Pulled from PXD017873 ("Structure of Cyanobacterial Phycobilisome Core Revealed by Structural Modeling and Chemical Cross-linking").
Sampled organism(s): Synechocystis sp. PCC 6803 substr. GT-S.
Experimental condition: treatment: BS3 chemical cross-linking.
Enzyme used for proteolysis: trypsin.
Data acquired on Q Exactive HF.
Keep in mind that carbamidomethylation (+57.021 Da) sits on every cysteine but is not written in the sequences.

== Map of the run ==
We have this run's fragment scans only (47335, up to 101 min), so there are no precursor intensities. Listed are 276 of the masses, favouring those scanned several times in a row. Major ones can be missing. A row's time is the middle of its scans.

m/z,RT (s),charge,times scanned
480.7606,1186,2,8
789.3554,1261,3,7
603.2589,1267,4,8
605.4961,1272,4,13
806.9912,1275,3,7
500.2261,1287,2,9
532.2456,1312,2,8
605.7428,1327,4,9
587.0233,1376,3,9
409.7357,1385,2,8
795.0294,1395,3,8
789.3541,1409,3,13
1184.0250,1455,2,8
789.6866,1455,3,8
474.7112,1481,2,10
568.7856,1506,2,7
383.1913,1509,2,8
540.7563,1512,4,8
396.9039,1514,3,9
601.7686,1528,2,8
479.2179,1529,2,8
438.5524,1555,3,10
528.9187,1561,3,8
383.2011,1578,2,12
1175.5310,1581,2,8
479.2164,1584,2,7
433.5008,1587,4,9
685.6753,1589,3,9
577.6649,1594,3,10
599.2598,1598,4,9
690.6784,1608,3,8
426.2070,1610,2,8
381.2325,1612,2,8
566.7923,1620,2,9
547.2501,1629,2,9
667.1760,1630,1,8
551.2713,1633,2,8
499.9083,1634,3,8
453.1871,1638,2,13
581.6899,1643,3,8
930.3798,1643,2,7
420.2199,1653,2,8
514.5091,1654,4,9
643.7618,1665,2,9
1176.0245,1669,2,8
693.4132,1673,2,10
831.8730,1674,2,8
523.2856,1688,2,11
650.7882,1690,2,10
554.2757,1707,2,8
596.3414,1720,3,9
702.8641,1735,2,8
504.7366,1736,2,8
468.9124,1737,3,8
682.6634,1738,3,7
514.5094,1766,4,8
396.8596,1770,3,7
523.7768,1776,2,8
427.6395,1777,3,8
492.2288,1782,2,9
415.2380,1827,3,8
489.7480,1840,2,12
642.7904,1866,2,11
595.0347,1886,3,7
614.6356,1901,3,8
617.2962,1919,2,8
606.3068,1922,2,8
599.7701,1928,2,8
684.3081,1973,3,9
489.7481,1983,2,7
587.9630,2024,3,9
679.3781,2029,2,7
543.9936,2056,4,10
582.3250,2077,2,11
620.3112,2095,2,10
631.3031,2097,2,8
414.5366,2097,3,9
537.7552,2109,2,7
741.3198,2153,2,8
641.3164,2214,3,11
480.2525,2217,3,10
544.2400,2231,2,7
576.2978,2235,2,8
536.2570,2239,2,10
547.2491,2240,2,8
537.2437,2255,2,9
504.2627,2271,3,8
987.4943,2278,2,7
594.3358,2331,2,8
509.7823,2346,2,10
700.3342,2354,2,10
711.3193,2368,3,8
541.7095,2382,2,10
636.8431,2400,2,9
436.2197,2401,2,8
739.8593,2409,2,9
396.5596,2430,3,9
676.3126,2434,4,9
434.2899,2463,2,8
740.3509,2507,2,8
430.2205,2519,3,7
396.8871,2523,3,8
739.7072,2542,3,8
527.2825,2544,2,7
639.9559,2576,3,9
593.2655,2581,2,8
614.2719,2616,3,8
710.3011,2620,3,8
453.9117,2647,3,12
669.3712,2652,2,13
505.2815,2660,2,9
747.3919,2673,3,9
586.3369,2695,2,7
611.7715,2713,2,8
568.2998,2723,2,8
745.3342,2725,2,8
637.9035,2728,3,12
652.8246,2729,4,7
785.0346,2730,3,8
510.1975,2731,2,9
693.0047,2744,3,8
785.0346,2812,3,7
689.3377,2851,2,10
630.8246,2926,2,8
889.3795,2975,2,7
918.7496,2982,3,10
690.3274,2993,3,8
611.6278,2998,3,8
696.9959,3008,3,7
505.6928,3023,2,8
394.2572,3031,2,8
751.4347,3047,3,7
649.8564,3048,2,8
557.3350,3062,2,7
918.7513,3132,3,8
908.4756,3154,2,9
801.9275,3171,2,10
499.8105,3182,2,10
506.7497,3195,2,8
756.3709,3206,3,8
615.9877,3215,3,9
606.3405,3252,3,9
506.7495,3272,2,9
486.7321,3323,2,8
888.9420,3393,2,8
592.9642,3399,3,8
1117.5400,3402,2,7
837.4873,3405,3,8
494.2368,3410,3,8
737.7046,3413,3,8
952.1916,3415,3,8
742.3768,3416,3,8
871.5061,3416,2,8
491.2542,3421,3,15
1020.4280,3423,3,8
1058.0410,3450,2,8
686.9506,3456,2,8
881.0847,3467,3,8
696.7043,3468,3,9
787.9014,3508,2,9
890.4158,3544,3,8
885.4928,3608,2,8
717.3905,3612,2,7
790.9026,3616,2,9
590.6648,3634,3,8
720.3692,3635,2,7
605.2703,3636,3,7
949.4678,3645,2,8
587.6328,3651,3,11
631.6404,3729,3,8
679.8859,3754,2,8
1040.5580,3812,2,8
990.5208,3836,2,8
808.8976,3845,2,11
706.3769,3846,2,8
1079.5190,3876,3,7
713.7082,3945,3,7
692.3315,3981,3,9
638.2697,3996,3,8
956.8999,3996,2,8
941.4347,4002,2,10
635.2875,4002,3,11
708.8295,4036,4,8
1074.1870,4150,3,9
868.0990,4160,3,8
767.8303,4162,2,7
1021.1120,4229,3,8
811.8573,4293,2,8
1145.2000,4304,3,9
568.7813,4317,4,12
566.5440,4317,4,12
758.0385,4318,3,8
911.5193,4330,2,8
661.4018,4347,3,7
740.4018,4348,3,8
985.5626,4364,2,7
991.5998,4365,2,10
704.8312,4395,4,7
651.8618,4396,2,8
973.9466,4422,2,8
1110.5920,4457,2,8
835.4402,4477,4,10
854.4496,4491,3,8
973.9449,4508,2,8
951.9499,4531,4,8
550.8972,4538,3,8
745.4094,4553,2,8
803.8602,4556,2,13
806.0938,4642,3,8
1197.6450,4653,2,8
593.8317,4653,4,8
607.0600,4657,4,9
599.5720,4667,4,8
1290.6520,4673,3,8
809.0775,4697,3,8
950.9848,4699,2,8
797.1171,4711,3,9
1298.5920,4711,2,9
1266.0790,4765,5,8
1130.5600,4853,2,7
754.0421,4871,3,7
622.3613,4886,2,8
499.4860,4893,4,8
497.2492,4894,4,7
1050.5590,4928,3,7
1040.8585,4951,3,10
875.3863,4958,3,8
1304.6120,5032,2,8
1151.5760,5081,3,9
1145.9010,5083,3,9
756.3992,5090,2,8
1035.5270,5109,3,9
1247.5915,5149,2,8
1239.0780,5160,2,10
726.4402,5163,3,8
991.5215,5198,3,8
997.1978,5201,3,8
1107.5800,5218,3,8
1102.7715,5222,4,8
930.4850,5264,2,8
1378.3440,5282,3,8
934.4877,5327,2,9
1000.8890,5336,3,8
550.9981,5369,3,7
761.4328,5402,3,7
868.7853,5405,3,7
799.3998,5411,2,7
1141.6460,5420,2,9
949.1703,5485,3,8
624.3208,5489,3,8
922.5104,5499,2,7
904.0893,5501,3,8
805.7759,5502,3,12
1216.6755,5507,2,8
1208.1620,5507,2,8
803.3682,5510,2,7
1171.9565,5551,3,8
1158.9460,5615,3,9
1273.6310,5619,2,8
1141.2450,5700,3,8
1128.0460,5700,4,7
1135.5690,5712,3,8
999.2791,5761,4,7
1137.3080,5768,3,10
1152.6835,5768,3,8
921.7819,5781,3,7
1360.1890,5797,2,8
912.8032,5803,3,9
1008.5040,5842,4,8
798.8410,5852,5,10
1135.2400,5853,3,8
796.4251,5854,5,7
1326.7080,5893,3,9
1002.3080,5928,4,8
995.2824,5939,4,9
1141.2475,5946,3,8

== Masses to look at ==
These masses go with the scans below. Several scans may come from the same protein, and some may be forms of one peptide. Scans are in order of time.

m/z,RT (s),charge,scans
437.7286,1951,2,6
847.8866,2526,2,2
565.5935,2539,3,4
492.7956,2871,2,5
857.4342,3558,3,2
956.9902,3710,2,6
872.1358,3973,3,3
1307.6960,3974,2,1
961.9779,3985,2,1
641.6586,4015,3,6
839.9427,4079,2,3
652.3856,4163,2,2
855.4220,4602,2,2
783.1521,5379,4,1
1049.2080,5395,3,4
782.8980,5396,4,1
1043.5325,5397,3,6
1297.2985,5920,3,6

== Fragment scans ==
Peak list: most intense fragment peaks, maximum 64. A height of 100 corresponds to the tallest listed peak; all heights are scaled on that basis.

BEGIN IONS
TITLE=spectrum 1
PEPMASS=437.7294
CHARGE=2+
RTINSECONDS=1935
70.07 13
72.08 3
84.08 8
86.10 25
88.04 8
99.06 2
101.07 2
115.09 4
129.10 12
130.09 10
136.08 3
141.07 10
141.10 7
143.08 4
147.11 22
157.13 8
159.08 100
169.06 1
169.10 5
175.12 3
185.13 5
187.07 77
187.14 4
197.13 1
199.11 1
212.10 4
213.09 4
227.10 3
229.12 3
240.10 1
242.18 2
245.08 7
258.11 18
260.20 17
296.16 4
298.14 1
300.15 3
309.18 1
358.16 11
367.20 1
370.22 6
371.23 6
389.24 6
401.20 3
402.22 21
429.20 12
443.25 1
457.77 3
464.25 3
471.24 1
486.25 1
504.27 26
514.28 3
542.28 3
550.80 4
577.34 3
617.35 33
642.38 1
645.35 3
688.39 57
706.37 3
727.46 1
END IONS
Explained peaks: 84.08 (imm K-NH3); 86.10 (imm L/I); 88.04 (a1); 115.09 (int AA-CO); 129.10 (y1-H2O); 130.09 (y1-NH3); 143.08 (int AA); 147.11 (y1); 157.13 (int AL-CO); 159.08 (a2); 169.06 (b2-H2O); 185.13 (int AL); 187.07 (b2); 229.12 (int LD); 240.10 (b3-H2O); 242.18 (y2-H2O); 245.08 (int DE); 258.11 (b3); 260.20 (y2); 300.15 (int ALD); 309.18 (y5 2+); 358.16 (int LDE); 371.23 (y3-H2O); 389.24 (y3); 429.20 (int ALDE); 471.24 (int LDEI); 486.25 (y4-H2O); 504.27 (y4); 617.35 (y5); 688.39 (y6)
ID: DAALDEIK, near certain
From: Polyribonucleotide nucleotidyltransferase (pnp, P72659)

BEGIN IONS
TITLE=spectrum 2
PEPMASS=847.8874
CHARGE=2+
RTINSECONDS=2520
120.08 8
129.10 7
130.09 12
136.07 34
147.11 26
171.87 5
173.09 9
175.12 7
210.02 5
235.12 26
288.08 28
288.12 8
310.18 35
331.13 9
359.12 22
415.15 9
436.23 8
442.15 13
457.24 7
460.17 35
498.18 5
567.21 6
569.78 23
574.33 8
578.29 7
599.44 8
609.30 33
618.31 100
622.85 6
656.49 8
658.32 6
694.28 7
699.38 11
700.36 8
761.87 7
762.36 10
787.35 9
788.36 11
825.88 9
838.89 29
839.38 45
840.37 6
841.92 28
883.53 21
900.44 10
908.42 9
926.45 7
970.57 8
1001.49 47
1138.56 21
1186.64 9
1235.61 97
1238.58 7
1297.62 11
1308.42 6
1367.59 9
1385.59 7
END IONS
Explained peaks: 120.08 (imm F); 129.10 (y1-H2O); 130.09 (y1-NH3); 136.07 (imm Y); 147.11 (y1); 173.09 (int AT); 235.12 (int PH); 288.08 (b3); 288.12 (int DAT); 310.18 (y2); 331.13 (a4); 359.12 (b4); 442.15 (b5-H2O); 457.24 (y3); 460.17 (b5); 569.78 (y9 2+); 578.29 (int PHTIE); 609.30 (y10-H2O 2+); 618.31 (y10 2+); 658.32 (y5); 694.28 (b7); 761.87 (y13 2+); 787.35 (y6); 838.89 (precursor-H2O 2+); 839.38 (precursor-NH3 2+); 900.44 (y7); 908.42 (b9); 1001.49 (y8); 1138.56 (y9); 1235.61 (y10); 1367.59 (b13-H2O); 1385.59 (b13)
ID: GDDATPHTIENSFYK, near certain
From: Slr1406 protein (slr1406, P73592)

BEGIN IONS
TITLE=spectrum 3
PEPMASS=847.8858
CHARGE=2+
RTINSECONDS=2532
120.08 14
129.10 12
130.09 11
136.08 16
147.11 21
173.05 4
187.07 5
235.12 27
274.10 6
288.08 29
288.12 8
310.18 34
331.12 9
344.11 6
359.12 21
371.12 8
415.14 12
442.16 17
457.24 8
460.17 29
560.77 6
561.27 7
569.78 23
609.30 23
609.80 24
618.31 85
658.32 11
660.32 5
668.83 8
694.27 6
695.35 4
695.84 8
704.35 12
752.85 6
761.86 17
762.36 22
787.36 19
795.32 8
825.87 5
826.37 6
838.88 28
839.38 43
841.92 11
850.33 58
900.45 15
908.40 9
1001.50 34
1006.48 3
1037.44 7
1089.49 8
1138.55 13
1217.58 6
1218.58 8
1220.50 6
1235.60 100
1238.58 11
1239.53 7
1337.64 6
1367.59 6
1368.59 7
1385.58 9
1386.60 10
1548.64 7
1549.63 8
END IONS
Same precursor as scan 2 and at about the same time. Shared peaks include scan 2's y6, y7, y8, y9, y9 2+, y10, y10 2+ and y13 2+.
Explained peaks: 120.08 (imm F); 129.10 (y1-H2O); 130.09 (y1-NH3); 136.08 (imm Y); 147.11 (y1); 173.05 (b2); 187.07 (int DA); 235.12 (int PH); 288.08 (b3); 288.12 (int DAT); 310.18 (y2); 331.12 (a4); 359.12 (b4); 442.16 (b5-H2O); 457.24 (y3); 460.17 (b5); 560.77 (y9-H2O 2+); 561.27 (y9-NH3 2+); 569.78 (y9 2+); 609.30 (y10-H2O 2+); 609.80 (y10-NH3 2+); 618.31 (y10 2+); 658.32 (y5); 660.32 (y11-NH3 2+); 668.83 (y11 2+); 694.27 (b7); 695.35 (y12-H2O 2+); 695.84 (y12-NH3 2+); 704.35 (y12 2+); 752.85 (y13-H2O 2+); 761.86 (y13 2+); 762.36 (y13 2+ M+1); 787.36 (y6); 795.32 (b8); 838.88 (precursor-H2O 2+); 839.38 (precursor-NH3 2+); 900.45 (y7); 908.40 (b9); 1001.50 (y8); 1037.44 (b10); 1138.55 (y9); 1217.58 (y10-H2O); 1218.58 (y10-NH3); 1220.50 (b12-H2O); 1235.60 (y10); 1367.59 (b13-H2O); 1368.59 (b13-NH3); 1385.58 (b13); 1548.64 (b14); 1549.63 (b14 M+1)
ID: GDDATPHTIENSFYK, near certain
From: Slr1406 protein (slr1406, P73592)

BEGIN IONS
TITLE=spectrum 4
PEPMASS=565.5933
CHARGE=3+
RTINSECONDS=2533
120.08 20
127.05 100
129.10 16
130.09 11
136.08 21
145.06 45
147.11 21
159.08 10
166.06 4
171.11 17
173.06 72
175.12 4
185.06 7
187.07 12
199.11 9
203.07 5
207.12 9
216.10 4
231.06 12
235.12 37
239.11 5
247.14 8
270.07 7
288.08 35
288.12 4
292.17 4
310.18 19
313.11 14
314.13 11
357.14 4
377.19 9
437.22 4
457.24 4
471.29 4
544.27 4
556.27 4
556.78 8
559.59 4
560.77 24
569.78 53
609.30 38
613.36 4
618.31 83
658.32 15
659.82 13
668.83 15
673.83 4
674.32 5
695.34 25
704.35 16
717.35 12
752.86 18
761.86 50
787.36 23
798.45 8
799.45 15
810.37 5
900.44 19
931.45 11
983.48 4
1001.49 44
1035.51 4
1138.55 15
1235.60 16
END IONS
The same neutral mass as scan 3, at another charge and at about the same time. Recurring here: scan 3's y8, y9, y9 2+, y10, y10 2+, y11 2+, y12 2+ and y13 2+.
Explained peaks: 120.08 (imm F); 129.10 (y1-H2O); 130.09 (y1-NH3); 136.08 (imm Y); 145.06 (a2); 147.11 (y1); 159.08 (int DA-CO); 171.11 (int TP-CO); 173.06 (b2); 187.07 (int DA); 199.11 (int TP); 203.07 (int DD-CO); 207.12 (int PH-CO); 231.06 (int DD); 235.12 (int PH); 239.11 (int HT); 270.07 (b3-H2O); 288.08 (b3); 288.12 (int DAT); 292.17 (y2-H2O); 310.18 (y2); 457.24 (y3); 544.27 (y4); 559.59 (precursor-H2O 3+); 560.77 (y9-H2O 2+); 569.78 (y9 2+); 609.30 (y10-H2O 2+); 618.31 (y10 2+); 658.32 (y5); 659.82 (y11-H2O 2+); 668.83 (y11 2+); 695.34 (y12-H2O 2+); 704.35 (y12 2+); 752.86 (y13-H2O 2+); 761.86 (y13 2+); 787.36 (y6); 810.37 (y14-H2O 2+); 900.44 (y7); 983.48 (y8-H2O); 1001.49 (y8); 1138.55 (y9); 1235.60 (y10)
ID: GDDATPHTIENSFYK, near certain
From: Slr1406 protein (slr1406, P73592)

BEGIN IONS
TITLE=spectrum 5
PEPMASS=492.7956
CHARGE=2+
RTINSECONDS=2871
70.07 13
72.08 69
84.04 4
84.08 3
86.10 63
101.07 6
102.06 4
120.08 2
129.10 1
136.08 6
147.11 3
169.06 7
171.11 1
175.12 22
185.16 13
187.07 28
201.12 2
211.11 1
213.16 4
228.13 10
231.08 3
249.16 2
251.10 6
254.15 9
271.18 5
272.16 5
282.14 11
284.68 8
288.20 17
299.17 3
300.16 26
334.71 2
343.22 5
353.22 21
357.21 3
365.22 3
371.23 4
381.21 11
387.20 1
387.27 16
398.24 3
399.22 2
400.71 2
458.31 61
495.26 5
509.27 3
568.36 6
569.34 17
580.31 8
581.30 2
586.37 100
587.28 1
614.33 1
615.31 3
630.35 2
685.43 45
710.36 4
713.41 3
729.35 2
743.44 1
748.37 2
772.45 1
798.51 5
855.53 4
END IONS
Explained peaks: 72.08 (imm V); 84.04 (imm E-H2O); 86.10 (imm L/I); 101.07 (imm Q); 102.06 (a1); 169.06 (b2-H2O); 171.11 (int GL); 175.12 (y1); 185.16 (int LV-CO); 187.07 (b2); 213.16 (int LV); 228.13 (int VQ); 271.18 (y2-NH3); 272.16 (a3); 282.14 (b3-H2O); 288.20 (y2); 299.17 (int VQA); 300.16 (b3); 334.71 (y6-NH3 2+); 343.22 (y6 2+); 371.23 (a4); 381.21 (b4-H2O); 387.27 (y3); 398.24 (int GLVQ); 399.22 (b4); 458.31 (y4); 509.27 (b5-H2O); 569.34 (y5-NH3); 580.31 (b6-H2O); 581.30 (b6-NH3); 586.37 (y5); 685.43 (y6); 798.51 (y7)
ID: EGLVQAVIR, near certain
From: Slr1406 protein (slr1406, P73592)

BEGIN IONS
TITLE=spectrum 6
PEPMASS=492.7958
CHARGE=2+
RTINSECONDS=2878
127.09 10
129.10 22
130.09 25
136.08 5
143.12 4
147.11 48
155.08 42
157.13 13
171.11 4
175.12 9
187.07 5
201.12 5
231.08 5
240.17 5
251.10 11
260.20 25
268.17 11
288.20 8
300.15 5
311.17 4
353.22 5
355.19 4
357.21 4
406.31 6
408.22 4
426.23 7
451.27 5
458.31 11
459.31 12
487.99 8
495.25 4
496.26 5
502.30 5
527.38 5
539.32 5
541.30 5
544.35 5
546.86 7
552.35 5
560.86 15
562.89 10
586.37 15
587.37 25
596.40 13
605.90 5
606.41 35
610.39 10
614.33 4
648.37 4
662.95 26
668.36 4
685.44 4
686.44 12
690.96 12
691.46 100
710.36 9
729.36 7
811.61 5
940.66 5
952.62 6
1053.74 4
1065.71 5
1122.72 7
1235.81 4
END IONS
Same precursor as scan 5 and at about the same time. The peaks in common include that scan's b2, b3, y1, y2, y4, y5 and y6.
Explained peaks: 175.12 (y1); 187.07 (b2); 288.20 (y2); 300.15 (b3); 458.31 (y4); 586.37 (y5); 685.44 (y6)
ID: EGLVQAVIR, very likely
From: Slr1406 protein (slr1406, P73592)

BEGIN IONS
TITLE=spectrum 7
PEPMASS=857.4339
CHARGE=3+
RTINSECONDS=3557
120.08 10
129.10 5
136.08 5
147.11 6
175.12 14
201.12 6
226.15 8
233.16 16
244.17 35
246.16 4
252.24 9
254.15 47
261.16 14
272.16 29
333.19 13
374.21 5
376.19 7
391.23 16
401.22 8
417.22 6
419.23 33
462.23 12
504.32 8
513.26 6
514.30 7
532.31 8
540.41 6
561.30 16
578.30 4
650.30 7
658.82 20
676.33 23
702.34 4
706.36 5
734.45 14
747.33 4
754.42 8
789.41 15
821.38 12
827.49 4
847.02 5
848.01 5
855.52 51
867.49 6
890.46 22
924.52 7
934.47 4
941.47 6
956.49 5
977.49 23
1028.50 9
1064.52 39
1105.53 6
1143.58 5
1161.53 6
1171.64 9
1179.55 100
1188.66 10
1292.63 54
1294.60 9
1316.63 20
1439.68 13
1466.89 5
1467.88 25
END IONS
Explained peaks: 129.10 (a2); 147.11 (y1); 513.26 (b5); 578.30 (y5); 650.30 (y12-NH3 2+); 658.82 (y12 2+); 702.34 (y13 2+); 706.36 (y6); 754.42 (b8); 821.38 (y7); 867.49 (b9); 924.52 (b10); 934.47 (y8); 1105.53 (y10); 1316.63 (y12)
ID: VGDQLVAAIGVSGSPNGNLDQTCGLK, very likely
From: Slr1406 protein (slr1406, P73592)

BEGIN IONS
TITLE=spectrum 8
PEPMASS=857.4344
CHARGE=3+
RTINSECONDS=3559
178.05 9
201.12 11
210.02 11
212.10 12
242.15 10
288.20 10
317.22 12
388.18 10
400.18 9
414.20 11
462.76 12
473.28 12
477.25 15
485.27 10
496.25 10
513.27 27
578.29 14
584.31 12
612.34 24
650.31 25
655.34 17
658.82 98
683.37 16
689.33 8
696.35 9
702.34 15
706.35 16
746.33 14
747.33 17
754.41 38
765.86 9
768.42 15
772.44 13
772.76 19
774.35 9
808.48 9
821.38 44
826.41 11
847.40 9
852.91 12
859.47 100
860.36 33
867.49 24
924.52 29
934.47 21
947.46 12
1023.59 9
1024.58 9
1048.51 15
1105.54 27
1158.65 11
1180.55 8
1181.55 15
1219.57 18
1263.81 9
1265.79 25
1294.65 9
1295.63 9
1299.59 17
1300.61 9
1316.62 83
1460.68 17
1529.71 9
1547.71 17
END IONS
The same precursor as scan 7 and at about the same time. Shared peaks include scan 7's y5, y6, y7, y8, y10, y12, y12 2+ and y13 2+.
Explained peaks: 212.10 (int PN); 242.15 (int QL); 317.22 (y3); 400.18 (b4); 414.20 (int GDQL); 477.25 (y4); 485.27 (a5); 513.27 (b5); 578.29 (y5); 612.34 (b6); 650.31 (y12-NH3 2+); 658.82 (y12 2+); 683.37 (b7); 689.33 (y6-NH3); 702.34 (y13 2+); 706.35 (y6); 754.41 (b8); 774.35 (y15 2+); 821.38 (y7); 867.49 (b9); 924.52 (b10); 934.47 (y8); 1023.59 (b11); 1048.51 (y9); 1105.54 (y10); 1219.57 (y11); 1299.59 (y12-NH3); 1316.62 (y12); 1460.68 (y14); 1529.71 (y15-H2O); 1547.71 (y15)
ID: VGDQLVAAIGVSGSPNGNLDQTCGLK, near certain
From: Slr1406 protein (slr1406, P73592)

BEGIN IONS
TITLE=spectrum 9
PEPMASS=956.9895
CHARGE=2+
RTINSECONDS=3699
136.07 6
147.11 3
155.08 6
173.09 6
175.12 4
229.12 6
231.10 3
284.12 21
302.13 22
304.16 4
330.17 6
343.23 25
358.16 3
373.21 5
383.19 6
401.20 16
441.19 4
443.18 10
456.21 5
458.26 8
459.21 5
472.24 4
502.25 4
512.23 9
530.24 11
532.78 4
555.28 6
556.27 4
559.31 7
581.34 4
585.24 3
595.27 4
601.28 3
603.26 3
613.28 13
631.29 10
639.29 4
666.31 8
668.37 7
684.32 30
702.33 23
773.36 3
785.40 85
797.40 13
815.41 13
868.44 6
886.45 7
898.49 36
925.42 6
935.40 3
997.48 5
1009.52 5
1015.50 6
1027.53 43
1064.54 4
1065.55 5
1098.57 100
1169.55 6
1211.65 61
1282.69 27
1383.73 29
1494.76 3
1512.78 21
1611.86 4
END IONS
Explained peaks: 147.11 (y1); 155.08 (b2-H2O); 173.09 (b2); 229.12 (int EV); 231.10 (int TE); 284.12 (b3-H2O); 302.13 (b3); 330.17 (int TEV); 343.23 (y3); 358.16 (int EVE); 373.21 (a4); 383.19 (b4-H2O); 401.20 (b4); 443.18 (int PETD); 458.26 (y4); 459.21 (int TEVE); 512.23 (b5-H2O); 530.24 (b5); 559.31 (y5); 613.28 (b6-H2O); 631.29 (b6); 639.29 (int PETDPV); 684.32 (b7-H2O); 702.33 (b7); 785.40 (y7); 797.40 (b8-H2O); 815.41 (b8); 868.44 (b9-H2O); 886.45 (b9); 898.49 (y8); 997.48 (b10-H2O); 1009.52 (y9-H2O); 1015.50 (b10); 1027.53 (y9); 1098.57 (y10); 1211.65 (y11); 1282.69 (y12); 1383.73 (y13); 1494.76 (y14-H2O); 1512.78 (y14); 1611.86 (y15)
ID: ATEVETAIAELPETDPVK, near certain
From: Polyribonucleotide nucleotidyltransferase (pnp, P72659)

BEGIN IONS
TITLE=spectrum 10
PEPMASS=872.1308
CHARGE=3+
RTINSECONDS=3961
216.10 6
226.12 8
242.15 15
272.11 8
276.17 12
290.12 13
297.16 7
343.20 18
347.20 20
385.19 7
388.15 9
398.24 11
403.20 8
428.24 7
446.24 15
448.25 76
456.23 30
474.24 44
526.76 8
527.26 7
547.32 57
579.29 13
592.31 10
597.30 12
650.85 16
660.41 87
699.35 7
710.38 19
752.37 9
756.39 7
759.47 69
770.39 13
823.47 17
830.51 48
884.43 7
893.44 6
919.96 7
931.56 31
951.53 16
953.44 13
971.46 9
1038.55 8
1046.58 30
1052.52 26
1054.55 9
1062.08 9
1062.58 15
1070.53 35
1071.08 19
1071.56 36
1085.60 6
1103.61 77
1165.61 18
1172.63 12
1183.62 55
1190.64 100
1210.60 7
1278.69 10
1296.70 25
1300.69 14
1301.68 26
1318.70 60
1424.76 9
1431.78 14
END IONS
Explained peaks: 216.10 (int QS); 226.12 (int PQ); 242.15 (int IQ); 272.11 (b3-H2O); 276.17 (y2); 290.12 (b3); 297.16 (int APQ); 343.20 (int GTLA); 347.20 (y3); 385.19 (b4-H2O); 388.15 (int QSGD); 403.20 (b4); 446.24 (a5); 448.25 (y4); 456.23 (b5-H2O); 474.24 (b5); 547.32 (y5); 650.85 (y13-H2O 2+); 660.41 (y6); 699.35 (b7); 752.37 (b8-H2O); 759.47 (y7); 770.39 (b8); 830.51 (y8); 884.43 (b10); 931.56 (y9); 953.44 (b11-H2O); 971.46 (b11); 1046.58 (y10); 1052.52 (b12-H2O); 1062.08 (y22-H2O 2+); 1062.58 (y22-NH3 2+); 1070.53 (b12); 1071.08 (y22 2+); 1085.60 (y11-H2O); 1103.61 (y11); 1165.61 (b13-H2O); 1172.63 (y12-H2O); 1183.62 (b13); 1190.64 (y12); 1278.69 (b14-H2O); 1296.70 (b14); 1300.69 (y13-H2O); 1301.68 (y13-NH3); 1318.70 (y13); 1424.76 (b15); 1431.78 (y14)
ID: MGTLAPQAGGSVLIQSGDTAVLVTATR, near certain
From: Polyribonucleotide nucleotidyltransferase (pnp, P72659)

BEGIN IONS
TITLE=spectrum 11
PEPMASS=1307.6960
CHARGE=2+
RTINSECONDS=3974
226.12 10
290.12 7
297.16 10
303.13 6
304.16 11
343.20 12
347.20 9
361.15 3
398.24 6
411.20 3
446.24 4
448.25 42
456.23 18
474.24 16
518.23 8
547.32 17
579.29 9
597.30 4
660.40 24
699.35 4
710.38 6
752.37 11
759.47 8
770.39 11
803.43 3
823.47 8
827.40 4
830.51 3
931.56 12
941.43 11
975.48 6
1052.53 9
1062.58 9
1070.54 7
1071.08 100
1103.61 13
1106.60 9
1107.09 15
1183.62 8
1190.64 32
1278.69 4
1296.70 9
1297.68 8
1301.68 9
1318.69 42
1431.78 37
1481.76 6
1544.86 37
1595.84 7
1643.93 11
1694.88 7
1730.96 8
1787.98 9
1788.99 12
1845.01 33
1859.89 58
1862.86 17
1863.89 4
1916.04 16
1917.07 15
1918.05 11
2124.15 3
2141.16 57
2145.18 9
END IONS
Same neutral mass as scan 10, at another charge and at about the same time. Recurring here: that scan's y7, y8, y9, y11, y12, y13, y14 and y22 2+.
Explained peaks: 226.12 (int PQ); 290.12 (b3); 297.16 (int APQ); 343.20 (int GTLA); 347.20 (y3); 411.20 (int PQAGG); 446.24 (a5); 448.25 (y4); 456.23 (b5-H2O); 474.24 (b5); 547.32 (y5); 660.40 (y6); 699.35 (b7); 752.37 (b8-H2O); 759.47 (y7); 770.39 (b8); 827.40 (b9); 830.51 (y8); 931.56 (y9); 1052.53 (b12-H2O); 1062.58 (y22-NH3 2+); 1070.54 (b12); 1071.08 (y22 2+); 1103.61 (y11); 1106.60 (y23 2+); 1183.62 (b13); 1190.64 (y12); 1278.69 (b14-H2O); 1296.70 (b14); 1301.68 (y13-NH3); 1318.69 (y13); 1431.78 (y14); 1544.86 (y15); 1643.93 (y16); 1730.96 (y17); 1787.98 (y18); 1788.99 (y18 M+1); 1845.01 (y19); 1916.04 (y20); 2124.15 (y22-NH3); 2141.16 (y22)
ID: MGTLAPQAGGSVLIQSGDTAVLVTATR, near certain
From: Polyribonucleotide nucleotidyltransferase (pnp, P72659)

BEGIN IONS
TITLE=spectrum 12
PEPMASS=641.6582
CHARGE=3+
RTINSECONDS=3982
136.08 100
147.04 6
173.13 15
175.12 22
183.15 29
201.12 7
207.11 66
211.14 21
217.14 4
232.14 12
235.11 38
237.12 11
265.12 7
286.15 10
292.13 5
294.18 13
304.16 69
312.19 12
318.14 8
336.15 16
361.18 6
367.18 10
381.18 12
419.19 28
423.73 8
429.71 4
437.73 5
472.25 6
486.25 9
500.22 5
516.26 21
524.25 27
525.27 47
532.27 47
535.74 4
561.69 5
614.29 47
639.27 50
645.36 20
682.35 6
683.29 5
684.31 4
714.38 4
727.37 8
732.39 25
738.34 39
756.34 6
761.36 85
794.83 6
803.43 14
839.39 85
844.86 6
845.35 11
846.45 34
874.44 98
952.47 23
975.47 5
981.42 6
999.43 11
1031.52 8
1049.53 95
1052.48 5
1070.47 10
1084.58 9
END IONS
Explained peaks: 136.08 (imm Y); 173.13 (int TV-CO); 175.12 (y1); 183.15 (int LP-CO); 201.12 (int TV); 211.14 (int LP); 232.14 (y2); 294.18 (int PLT-H2O); 312.19 (int PLT); 361.18 (y3); 381.18 (b7 2+); 437.73 (b8 2+); 486.25 (b9 2+); 516.26 (y9-H2O 2+); 524.25 (y4); 525.27 (y9 2+); 532.27 (y14 3+); 614.29 (b6); 639.27 (y5); 738.34 (y6); 761.36 (b7); 839.39 (y7); 874.44 (b8); 952.47 (y8); 1031.52 (y9-H2O); 1049.53 (y9); 1084.58 (b10)
ID: GRDGIDFLPLTVDYEGR, near certain
From: Polyribonucleotide nucleotidyltransferase (pnp, P72659)

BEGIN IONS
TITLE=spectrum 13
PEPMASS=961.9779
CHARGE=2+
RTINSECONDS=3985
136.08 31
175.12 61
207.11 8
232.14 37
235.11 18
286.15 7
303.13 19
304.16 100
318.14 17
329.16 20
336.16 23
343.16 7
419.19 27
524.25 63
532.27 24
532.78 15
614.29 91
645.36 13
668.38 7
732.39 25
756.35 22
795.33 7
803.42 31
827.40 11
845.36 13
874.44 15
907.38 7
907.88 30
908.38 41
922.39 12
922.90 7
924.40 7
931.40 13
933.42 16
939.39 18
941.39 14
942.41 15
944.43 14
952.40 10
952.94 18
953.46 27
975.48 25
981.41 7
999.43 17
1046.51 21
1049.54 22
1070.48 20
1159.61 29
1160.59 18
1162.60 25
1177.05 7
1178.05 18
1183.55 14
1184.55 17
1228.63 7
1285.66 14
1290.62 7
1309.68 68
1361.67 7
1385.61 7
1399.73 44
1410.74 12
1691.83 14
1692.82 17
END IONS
The same neutral mass as scan 12, in a different charge state and at about the same time. Shared peaks include scan 12's b6, b8, y1, y2, y4 and y9.
Explained peaks: 136.08 (imm Y); 175.12 (y1); 232.14 (y2); 329.16 (b3); 524.25 (y4); 614.29 (b6); 874.44 (b8); 1049.54 (y9); 1162.60 (y10); 1309.68 (y11); 1399.73 (b13); 1691.83 (b15); 1692.82 (y15-NH3)
ID: GRDGIDFLPLTVDYEGR, very likely
From: Polyribonucleotide nucleotidyltransferase (pnp, P72659)

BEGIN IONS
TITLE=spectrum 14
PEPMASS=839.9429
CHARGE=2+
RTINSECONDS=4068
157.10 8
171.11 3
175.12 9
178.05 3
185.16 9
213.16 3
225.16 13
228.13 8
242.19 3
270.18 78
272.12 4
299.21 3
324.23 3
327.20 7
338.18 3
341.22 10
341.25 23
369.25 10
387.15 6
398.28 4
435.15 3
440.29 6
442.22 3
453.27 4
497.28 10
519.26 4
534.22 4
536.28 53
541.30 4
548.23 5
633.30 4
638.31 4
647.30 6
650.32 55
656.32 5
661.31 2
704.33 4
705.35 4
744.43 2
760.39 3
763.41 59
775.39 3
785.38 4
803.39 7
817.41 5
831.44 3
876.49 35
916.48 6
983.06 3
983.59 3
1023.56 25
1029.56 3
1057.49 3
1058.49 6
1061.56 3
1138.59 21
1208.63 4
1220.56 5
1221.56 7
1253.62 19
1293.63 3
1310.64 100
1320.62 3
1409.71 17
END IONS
Explained peaks: 157.10 (b2); 171.11 (int GL); 175.12 (y1); 185.16 (int LV-CO); 213.16 (int LV); 228.13 (int IN); 242.19 (a3); 270.18 (b3); 272.12 (int VGD); 327.20 (int GLVG); 338.18 (y2); 341.22 (int IIN); 341.25 (a4); 369.25 (b4); 387.15 (int VGDD); 435.15 (int GDDF); 519.26 (y4-NH3); 536.28 (y4); 541.30 (b6); 633.30 (y5-NH3); 638.31 (b7-H2O); 650.32 (y5); 656.32 (b7); 705.35 (y12 2+); 763.41 (y6); 785.38 (b8-H2O); 803.39 (b8); 831.44 (precursor-NH3 2+); 876.49 (y7); 916.48 (b9); 1023.56 (y8); 1029.56 (b10); 1138.59 (y9); 1253.62 (y10); 1310.64 (y11); 1409.71 (y12)
ID: VGLVGDDFIINPTYR, near certain
From: Polyribonucleotide nucleotidyltransferase (pnp, P72659)

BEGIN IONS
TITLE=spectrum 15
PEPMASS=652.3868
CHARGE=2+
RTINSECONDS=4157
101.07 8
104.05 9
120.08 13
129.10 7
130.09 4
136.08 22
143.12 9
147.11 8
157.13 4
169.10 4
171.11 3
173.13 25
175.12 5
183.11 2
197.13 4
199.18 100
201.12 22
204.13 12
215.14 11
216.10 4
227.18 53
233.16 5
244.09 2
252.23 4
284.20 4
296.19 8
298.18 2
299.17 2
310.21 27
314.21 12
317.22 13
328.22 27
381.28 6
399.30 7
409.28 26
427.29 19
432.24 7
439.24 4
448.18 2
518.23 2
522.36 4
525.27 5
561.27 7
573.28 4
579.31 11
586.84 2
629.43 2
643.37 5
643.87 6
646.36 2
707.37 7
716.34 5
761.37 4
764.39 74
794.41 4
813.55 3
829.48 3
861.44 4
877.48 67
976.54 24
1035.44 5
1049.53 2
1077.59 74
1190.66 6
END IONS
Explained peaks: 101.07 (imm Q); 120.08 (imm F); 129.10 (y1-H2O); 130.09 (y1-NH3); 143.12 (int LG-CO); 147.11 (y1); 171.11 (int LG); 173.13 (int TV-CO); 183.11 (int TV-H2O); 197.13 (int IT-H2O); 199.18 (a2); 201.12 (int TV); 204.13 (y2); 215.14 (int IT); 227.18 (b2); 296.19 (int ITV-H2O); 299.17 (int LGQ); 310.21 (b3-H2O); 314.21 (int ITV); 317.22 (y3); 328.22 (b3); 399.30 (a4); 409.28 (b4-H2O); 427.29 (b4); 432.24 (y4); 439.24 (y8 2+); 448.18 (int GQFD); 522.36 (b5-H2O); 579.31 (y5); 586.84 (y11-H2O 2+); 643.87 (precursor-NH3 2+); 707.37 (y6); 764.39 (y7); 877.48 (y8); 976.54 (y9); 1077.59 (y10)
ID: IITVLGQFDLGK, near certain
From: Polyribonucleotide nucleotidyltransferase (pnp, P72659)

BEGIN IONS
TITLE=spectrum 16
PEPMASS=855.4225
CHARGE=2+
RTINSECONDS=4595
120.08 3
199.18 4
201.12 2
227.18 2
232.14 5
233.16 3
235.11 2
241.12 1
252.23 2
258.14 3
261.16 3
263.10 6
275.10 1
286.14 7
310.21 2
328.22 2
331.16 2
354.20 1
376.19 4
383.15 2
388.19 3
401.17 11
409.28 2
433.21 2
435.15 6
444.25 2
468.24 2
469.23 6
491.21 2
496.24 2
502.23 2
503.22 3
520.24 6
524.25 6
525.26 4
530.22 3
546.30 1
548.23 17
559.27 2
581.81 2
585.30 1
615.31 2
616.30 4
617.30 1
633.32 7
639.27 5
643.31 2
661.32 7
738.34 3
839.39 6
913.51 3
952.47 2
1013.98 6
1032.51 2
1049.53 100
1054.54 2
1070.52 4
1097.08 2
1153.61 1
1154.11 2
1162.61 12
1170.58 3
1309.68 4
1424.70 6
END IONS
Against scan 13, this peptide measures about 213.11 Da lighter. Recurring here: scan 13's y2, y4, y9, y10 and y11. Shifted by that mass: that scan's b8 to 661.32 (b6 here).
Explained peaks: 120.08 (imm F); 201.12 (int TV); 232.14 (y2); 233.16 (int FL-CO); 235.11 (int DF-CO); 258.14 (a3); 261.16 (int FL); 263.10 (int DF); 286.14 (b3); 376.19 (int IDF); 383.15 (b4-H2O); 401.17 (b4); 433.21 (int GIDF); 520.24 (a5); 524.25 (y4); 525.26 (y9 2+); 530.22 (b5-H2O); 548.23 (b5); 581.81 (y10 2+); 633.32 (a6); 639.27 (y5); 643.31 (b6-H2O); 661.32 (b6); 738.34 (y6); 839.39 (y7); 952.47 (y8); 1049.53 (y9); 1162.61 (y10); 1309.68 (y11); 1424.70 (y12)
ID: DGIDFLPLTVDYEGR, near certain
From: Polyribonucleotide nucleotidyltransferase (pnp, P72659)

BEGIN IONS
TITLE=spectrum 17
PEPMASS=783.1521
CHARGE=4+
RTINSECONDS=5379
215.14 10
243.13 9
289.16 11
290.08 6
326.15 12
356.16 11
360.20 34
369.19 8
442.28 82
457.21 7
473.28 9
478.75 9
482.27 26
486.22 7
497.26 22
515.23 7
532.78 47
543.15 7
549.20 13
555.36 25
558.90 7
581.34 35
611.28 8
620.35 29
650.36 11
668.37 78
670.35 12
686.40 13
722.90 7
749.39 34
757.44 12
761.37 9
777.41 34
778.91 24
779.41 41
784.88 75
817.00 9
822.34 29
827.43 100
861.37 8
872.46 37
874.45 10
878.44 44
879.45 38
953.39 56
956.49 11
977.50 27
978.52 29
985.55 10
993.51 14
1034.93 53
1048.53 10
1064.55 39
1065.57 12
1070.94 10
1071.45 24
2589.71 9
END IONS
Explained peaks: 215.14 (a2); 243.13 (b2); 289.16 (y2); 356.16 (b3-H2O); 360.20 (y3); 457.21 (b4-H2O); 473.28 (y4); 620.35 (y5); 749.39 (y6); 778.91 (y14 2+); 779.41 (y14 2+ M+1); 827.43 (y15 2+); 878.44 (y7); 977.50 (y8); 1048.53 (y9)
ID: ELMTDLGITLATSEPPPVNTAVEEFIANR at M+1, very likely
From: Polyribonucleotide nucleotidyltransferase (pnp, P72659)

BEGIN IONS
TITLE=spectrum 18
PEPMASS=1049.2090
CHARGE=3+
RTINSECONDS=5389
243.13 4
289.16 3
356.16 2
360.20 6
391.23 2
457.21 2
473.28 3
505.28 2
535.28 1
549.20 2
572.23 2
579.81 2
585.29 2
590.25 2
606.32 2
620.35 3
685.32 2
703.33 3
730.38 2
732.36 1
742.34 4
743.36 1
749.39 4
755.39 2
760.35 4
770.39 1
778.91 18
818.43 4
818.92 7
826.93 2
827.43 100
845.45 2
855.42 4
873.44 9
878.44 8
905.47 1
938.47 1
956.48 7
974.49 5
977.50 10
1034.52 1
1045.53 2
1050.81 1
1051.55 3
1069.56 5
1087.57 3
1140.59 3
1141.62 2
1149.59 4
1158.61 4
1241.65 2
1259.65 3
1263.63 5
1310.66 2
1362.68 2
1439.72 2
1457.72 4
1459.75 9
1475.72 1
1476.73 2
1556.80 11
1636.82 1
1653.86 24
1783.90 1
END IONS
Explained peaks: 243.13 (b2); 289.16 (y2); 356.16 (b3-H2O); 360.20 (y3); 457.21 (b4-H2O); 473.28 (y4); 572.23 (b5-H2O); 590.25 (b5); 620.35 (y5); 685.32 (b6-H2O); 703.33 (b6); 730.38 (y13 2+); 732.36 (a7); 742.34 (b7-H2O); 749.39 (y6); 760.35 (b7); 770.39 (y14-NH3 2+); 778.91 (y14 2+); 845.45 (a8); 855.42 (b8-H2O); 873.44 (b8); 878.44 (y7); 956.48 (b9-H2O); 974.49 (b9); 977.50 (y8); 1069.56 (b10-H2O); 1087.57 (b10); 1140.59 (b11-H2O); 1149.59 (y10); 1158.61 (b11); 1241.65 (b12-H2O); 1259.65 (b12); 1263.63 (y11); 1457.72 (b14-H2O); 1459.75 (y13); 1475.72 (b14); 1476.73 (b14 M+1); 1556.80 (y14)
ID: ELMTDLGITLATSEP(ox)PPVNTAVEEFIANR at M+1, very likely
From: Polyribonucleotide nucleotidyltransferase (pnp, P72659)

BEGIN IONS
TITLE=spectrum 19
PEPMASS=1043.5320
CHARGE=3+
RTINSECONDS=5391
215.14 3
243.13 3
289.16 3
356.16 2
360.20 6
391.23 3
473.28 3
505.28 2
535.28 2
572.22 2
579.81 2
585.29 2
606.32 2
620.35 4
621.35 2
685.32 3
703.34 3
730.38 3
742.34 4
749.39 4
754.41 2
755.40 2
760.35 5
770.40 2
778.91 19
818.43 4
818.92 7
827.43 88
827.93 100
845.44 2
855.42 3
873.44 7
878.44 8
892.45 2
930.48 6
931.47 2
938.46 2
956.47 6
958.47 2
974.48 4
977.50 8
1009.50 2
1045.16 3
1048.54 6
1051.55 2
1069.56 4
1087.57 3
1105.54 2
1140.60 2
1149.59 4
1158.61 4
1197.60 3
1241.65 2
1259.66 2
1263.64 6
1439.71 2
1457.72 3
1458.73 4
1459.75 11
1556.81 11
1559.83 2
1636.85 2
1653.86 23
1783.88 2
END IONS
Explained peaks: 215.14 (a2); 243.13 (b2); 289.16 (y2); 356.16 (b3-H2O); 360.20 (y3); 391.23 (int PPPV); 473.28 (y4); 505.28 (int PPPVN); 606.32 (int PPPVNT); 620.35 (y5); 685.32 (b6-H2O); 703.34 (b6); 730.38 (y13 2+); 742.34 (b7-H2O); 749.39 (y6); 760.35 (b7); 770.40 (y14-NH3 2+); 778.91 (y14 2+); 818.43 (y15-H2O 2+); 818.92 (y15-NH3 2+); 827.43 (y15 2+); 827.93 (y15 2+ M+1); 845.44 (a8); 855.42 (b8-H2O); 873.44 (b8); 878.44 (y7); 956.47 (b9-H2O); 974.48 (b9); 977.50 (y8); 1048.54 (y9); 1069.56 (b10-H2O); 1087.57 (b10); 1140.60 (b11-H2O); 1149.59 (y10); 1158.61 (b11); 1241.65 (b12-H2O); 1259.66 (b12); 1263.64 (y11); 1457.72 (b14-H2O); 1458.73 (b14-H2O M+1); 1459.75 (y13); 1556.81 (y14); 1653.86 (y15)
ID: ELMTDLGITLATSEPPPVNTAVEEFIANR, near certain
From: Polyribonucleotide nucleotidyltransferase (pnp, P72659)

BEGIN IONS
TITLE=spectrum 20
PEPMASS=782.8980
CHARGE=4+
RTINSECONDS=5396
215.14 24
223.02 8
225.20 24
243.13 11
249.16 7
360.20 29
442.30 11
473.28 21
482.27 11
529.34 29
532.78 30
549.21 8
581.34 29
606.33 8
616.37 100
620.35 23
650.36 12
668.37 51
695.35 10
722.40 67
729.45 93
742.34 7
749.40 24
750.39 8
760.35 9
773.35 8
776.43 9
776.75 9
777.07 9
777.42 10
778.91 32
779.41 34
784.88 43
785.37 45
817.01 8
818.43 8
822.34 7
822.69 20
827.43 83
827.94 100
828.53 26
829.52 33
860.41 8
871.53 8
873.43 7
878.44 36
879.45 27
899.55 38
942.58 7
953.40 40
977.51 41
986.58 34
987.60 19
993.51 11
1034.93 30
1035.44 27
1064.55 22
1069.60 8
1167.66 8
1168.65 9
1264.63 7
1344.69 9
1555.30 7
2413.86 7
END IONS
Same neutral mass as scan 19, in a different charge state and at about the same time. Shared peaks include scan 19's y3, y4, y5, y6, y7, y8, y14 2+ and y15 2+.
Explained peaks: 215.14 (a2); 243.13 (b2); 360.20 (y3); 473.28 (y4); 606.33 (int PPPVNT); 620.35 (y5); 742.34 (b7-H2O); 749.40 (y6); 760.35 (b7); 778.91 (y14 2+); 779.41 (y14 2+ M+1); 818.43 (y15-H2O 2+); 827.43 (y15 2+); 827.94 (y15 2+ M+1); 878.44 (y7); 977.51 (y8); 1344.69 (y12-H2O)
ID: ELMTDLGITLATSEPPPVNTAVEEFIANR, very likely
From: Polyribonucleotide nucleotidyltransferase (pnp, P72659)

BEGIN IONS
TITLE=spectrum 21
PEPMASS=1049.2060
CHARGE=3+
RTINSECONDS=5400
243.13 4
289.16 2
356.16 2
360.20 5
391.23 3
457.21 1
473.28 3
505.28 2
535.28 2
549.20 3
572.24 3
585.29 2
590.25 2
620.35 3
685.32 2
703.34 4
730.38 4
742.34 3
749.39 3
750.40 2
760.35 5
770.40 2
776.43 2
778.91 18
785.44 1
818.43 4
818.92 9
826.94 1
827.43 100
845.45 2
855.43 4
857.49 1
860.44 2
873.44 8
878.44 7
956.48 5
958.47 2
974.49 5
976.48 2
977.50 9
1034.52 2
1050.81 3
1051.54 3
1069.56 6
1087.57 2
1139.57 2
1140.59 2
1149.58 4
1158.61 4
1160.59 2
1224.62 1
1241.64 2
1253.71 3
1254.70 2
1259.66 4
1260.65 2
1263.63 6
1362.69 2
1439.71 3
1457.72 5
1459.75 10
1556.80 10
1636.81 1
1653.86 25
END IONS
Explained peaks: 243.13 (b2); 289.16 (y2); 356.16 (b3-H2O); 360.20 (y3); 457.21 (b4-H2O); 473.28 (y4); 572.24 (b5-H2O); 590.25 (b5); 620.35 (y5); 685.32 (b6-H2O); 703.34 (b6); 730.38 (y13 2+); 742.34 (b7-H2O); 749.39 (y6); 760.35 (b7); 770.40 (y14-NH3 2+); 778.91 (y14 2+); 845.45 (a8); 855.43 (b8-H2O); 860.44 (y7-H2O); 873.44 (b8); 878.44 (y7); 956.48 (b9-H2O); 974.49 (b9); 977.50 (y8); 1069.56 (b10-H2O); 1087.57 (b10); 1140.59 (b11-H2O); 1149.58 (y10); 1158.61 (b11); 1241.64 (b12-H2O); 1259.66 (b12); 1263.63 (y11); 1362.69 (y12); 1457.72 (b14-H2O); 1459.75 (y13); 1556.80 (y14)
ID: ELMTDLGITLATSEP(ox)PPVNTAVEEFIANR at M+1, very likely
From: Polyribonucleotide nucleotidyltransferase (pnp, P72659)

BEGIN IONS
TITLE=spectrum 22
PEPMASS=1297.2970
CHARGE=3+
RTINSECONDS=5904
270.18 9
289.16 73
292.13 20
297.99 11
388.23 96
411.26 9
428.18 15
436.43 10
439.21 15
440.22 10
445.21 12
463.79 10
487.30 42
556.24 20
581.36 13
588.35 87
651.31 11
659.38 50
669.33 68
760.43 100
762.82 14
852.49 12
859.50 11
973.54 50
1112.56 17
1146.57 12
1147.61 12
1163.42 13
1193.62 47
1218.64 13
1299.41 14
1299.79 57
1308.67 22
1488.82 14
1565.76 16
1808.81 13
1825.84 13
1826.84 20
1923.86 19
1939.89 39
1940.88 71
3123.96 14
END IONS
Explained peaks: 289.16 (y2); 292.13 (int YQ); 388.23 (y3); 411.26 (int LPIS); 428.18 (b3); 487.30 (y4); 556.24 (b4); 588.35 (y5); 651.31 (b5-H2O); 659.38 (y6); 669.33 (b5); 760.43 (y7); 859.50 (y8); 973.54 (y9); 1193.62 (y11); 1308.67 (y12); 1808.81 (y16-NH3); 1825.84 (y16); 1826.84 (y16 M+1); 1939.89 (y17); 1940.88 (y17 M+1)
ID: TYYQLPISLAVEAAMEAVNTCQQDGYNVTATVVNR, very likely
From: Slr1406 protein (slr1406, P73592)

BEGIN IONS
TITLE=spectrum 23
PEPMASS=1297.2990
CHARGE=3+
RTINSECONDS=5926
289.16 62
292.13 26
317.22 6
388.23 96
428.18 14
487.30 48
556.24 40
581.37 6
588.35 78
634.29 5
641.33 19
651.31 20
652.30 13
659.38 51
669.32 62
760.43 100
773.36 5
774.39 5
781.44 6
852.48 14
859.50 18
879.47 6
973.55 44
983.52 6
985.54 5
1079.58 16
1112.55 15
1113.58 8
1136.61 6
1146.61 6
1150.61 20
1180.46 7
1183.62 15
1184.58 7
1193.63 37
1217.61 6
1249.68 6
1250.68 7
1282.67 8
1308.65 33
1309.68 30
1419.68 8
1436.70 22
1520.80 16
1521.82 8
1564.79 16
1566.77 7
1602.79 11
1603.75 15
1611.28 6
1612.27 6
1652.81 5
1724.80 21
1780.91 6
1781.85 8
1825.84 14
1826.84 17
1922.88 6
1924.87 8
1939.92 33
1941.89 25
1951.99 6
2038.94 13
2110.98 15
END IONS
The same precursor as scan 22 and at about the same time. Shared peaks include scan 22's y5, y6, y7, y8, y9, y11, y12 and y16.
Explained peaks: 289.16 (y2); 292.13 (int YQ); 388.23 (y3); 428.18 (b3); 487.30 (y4); 556.24 (b4); 581.37 (int PISLAV); 588.35 (y5); 641.33 (a5); 651.31 (b5-H2O); 652.30 (b5-NH3); 659.38 (y6); 669.32 (b5); 760.43 (y7); 859.50 (y8); 879.47 (b7); 973.55 (y9); 1079.58 (b9); 1136.61 (y10); 1150.61 (b10); 1193.63 (y11); 1249.68 (b11); 1250.68 (b11 M+1); 1308.65 (y12); 1419.68 (y13-NH3); 1436.70 (y13); 1520.80 (b14); 1564.79 (y14); 1611.28 (y30 2+); 1724.80 (y15); 1825.84 (y16); 1826.84 (y16 M+1); 1922.88 (y17-NH3); 2038.94 (y18)
ID: TYYQLPISLAVEAAMEAVNTCQQDGYNVTATVVNR, near certain
From: Slr1406 protein (slr1406, P73592)

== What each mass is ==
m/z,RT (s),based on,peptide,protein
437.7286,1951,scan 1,DAALDEIK,pnp
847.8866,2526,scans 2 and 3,GDDATPHTIENSFYK,Slr1406 protein (P73592)
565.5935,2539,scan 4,GDDATPHTIENSFYK,Slr1406 protein (P73592)
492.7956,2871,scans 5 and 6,EGLVQAVIR,Slr1406 protein (P73592)
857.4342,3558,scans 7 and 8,VGDQLVAAIGVSGSPNGNLDQTCGLK,Slr1406 protein (P73592)
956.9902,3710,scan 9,ATEVETAIAELPETDPVK,pnp
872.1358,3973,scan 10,MGTLAPQAGGSVLIQSGDTAVLVTATR,pnp
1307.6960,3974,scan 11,MGTLAPQAGGSVLIQSGDTAVLVTATR,pnp
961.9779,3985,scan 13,GRDGIDFLPLTVDYEGR,pnp
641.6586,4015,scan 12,GRDGIDFLPLTVDYEGR,pnp
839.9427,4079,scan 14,VGLVGDDFIINPTYR,pnp
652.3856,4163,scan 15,IITVLGQFDLGK,pnp
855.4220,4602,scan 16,DGIDFLPLTVDYEGR,pnp
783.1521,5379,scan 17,ELMTDLGITLATSEPPPVNTAVEEFIANR at M+1,pnp
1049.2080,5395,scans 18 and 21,ELMTDLGITLATSEP(ox)PPVNTAVEEFIANR at M+1,pnp
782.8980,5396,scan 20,ELMTDLGITLATSEPPPVNTAVEEFIANR,pnp
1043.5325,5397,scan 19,ELMTDLGITLATSEPPPVNTAVEEFIANR,pnp
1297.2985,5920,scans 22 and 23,TYYQLPISLAVEAAMEAVNTCQQDGYNVTATVVNR,Slr1406 protein (P73592)

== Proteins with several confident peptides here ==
- Scans 1, 9, 10, 11, 12, 13, 14, 15, 16, 17, 18, 19, 20 and 21: 8 peptides of Polyribonucleotide nucleotidyltransferase (pnp, P72659). These scans cover residues 19-45, 48-64, 152-166, 219-247, 252-263 and 267-292 of its 718 residues.
- Scans 2, 3, 4, 5, 6, 7, 8, 22 and 23: 4 peptides of Slr1406 protein (slr1406, P73592). These scans cover residues 33-91 and 145-170 of its 181 residues.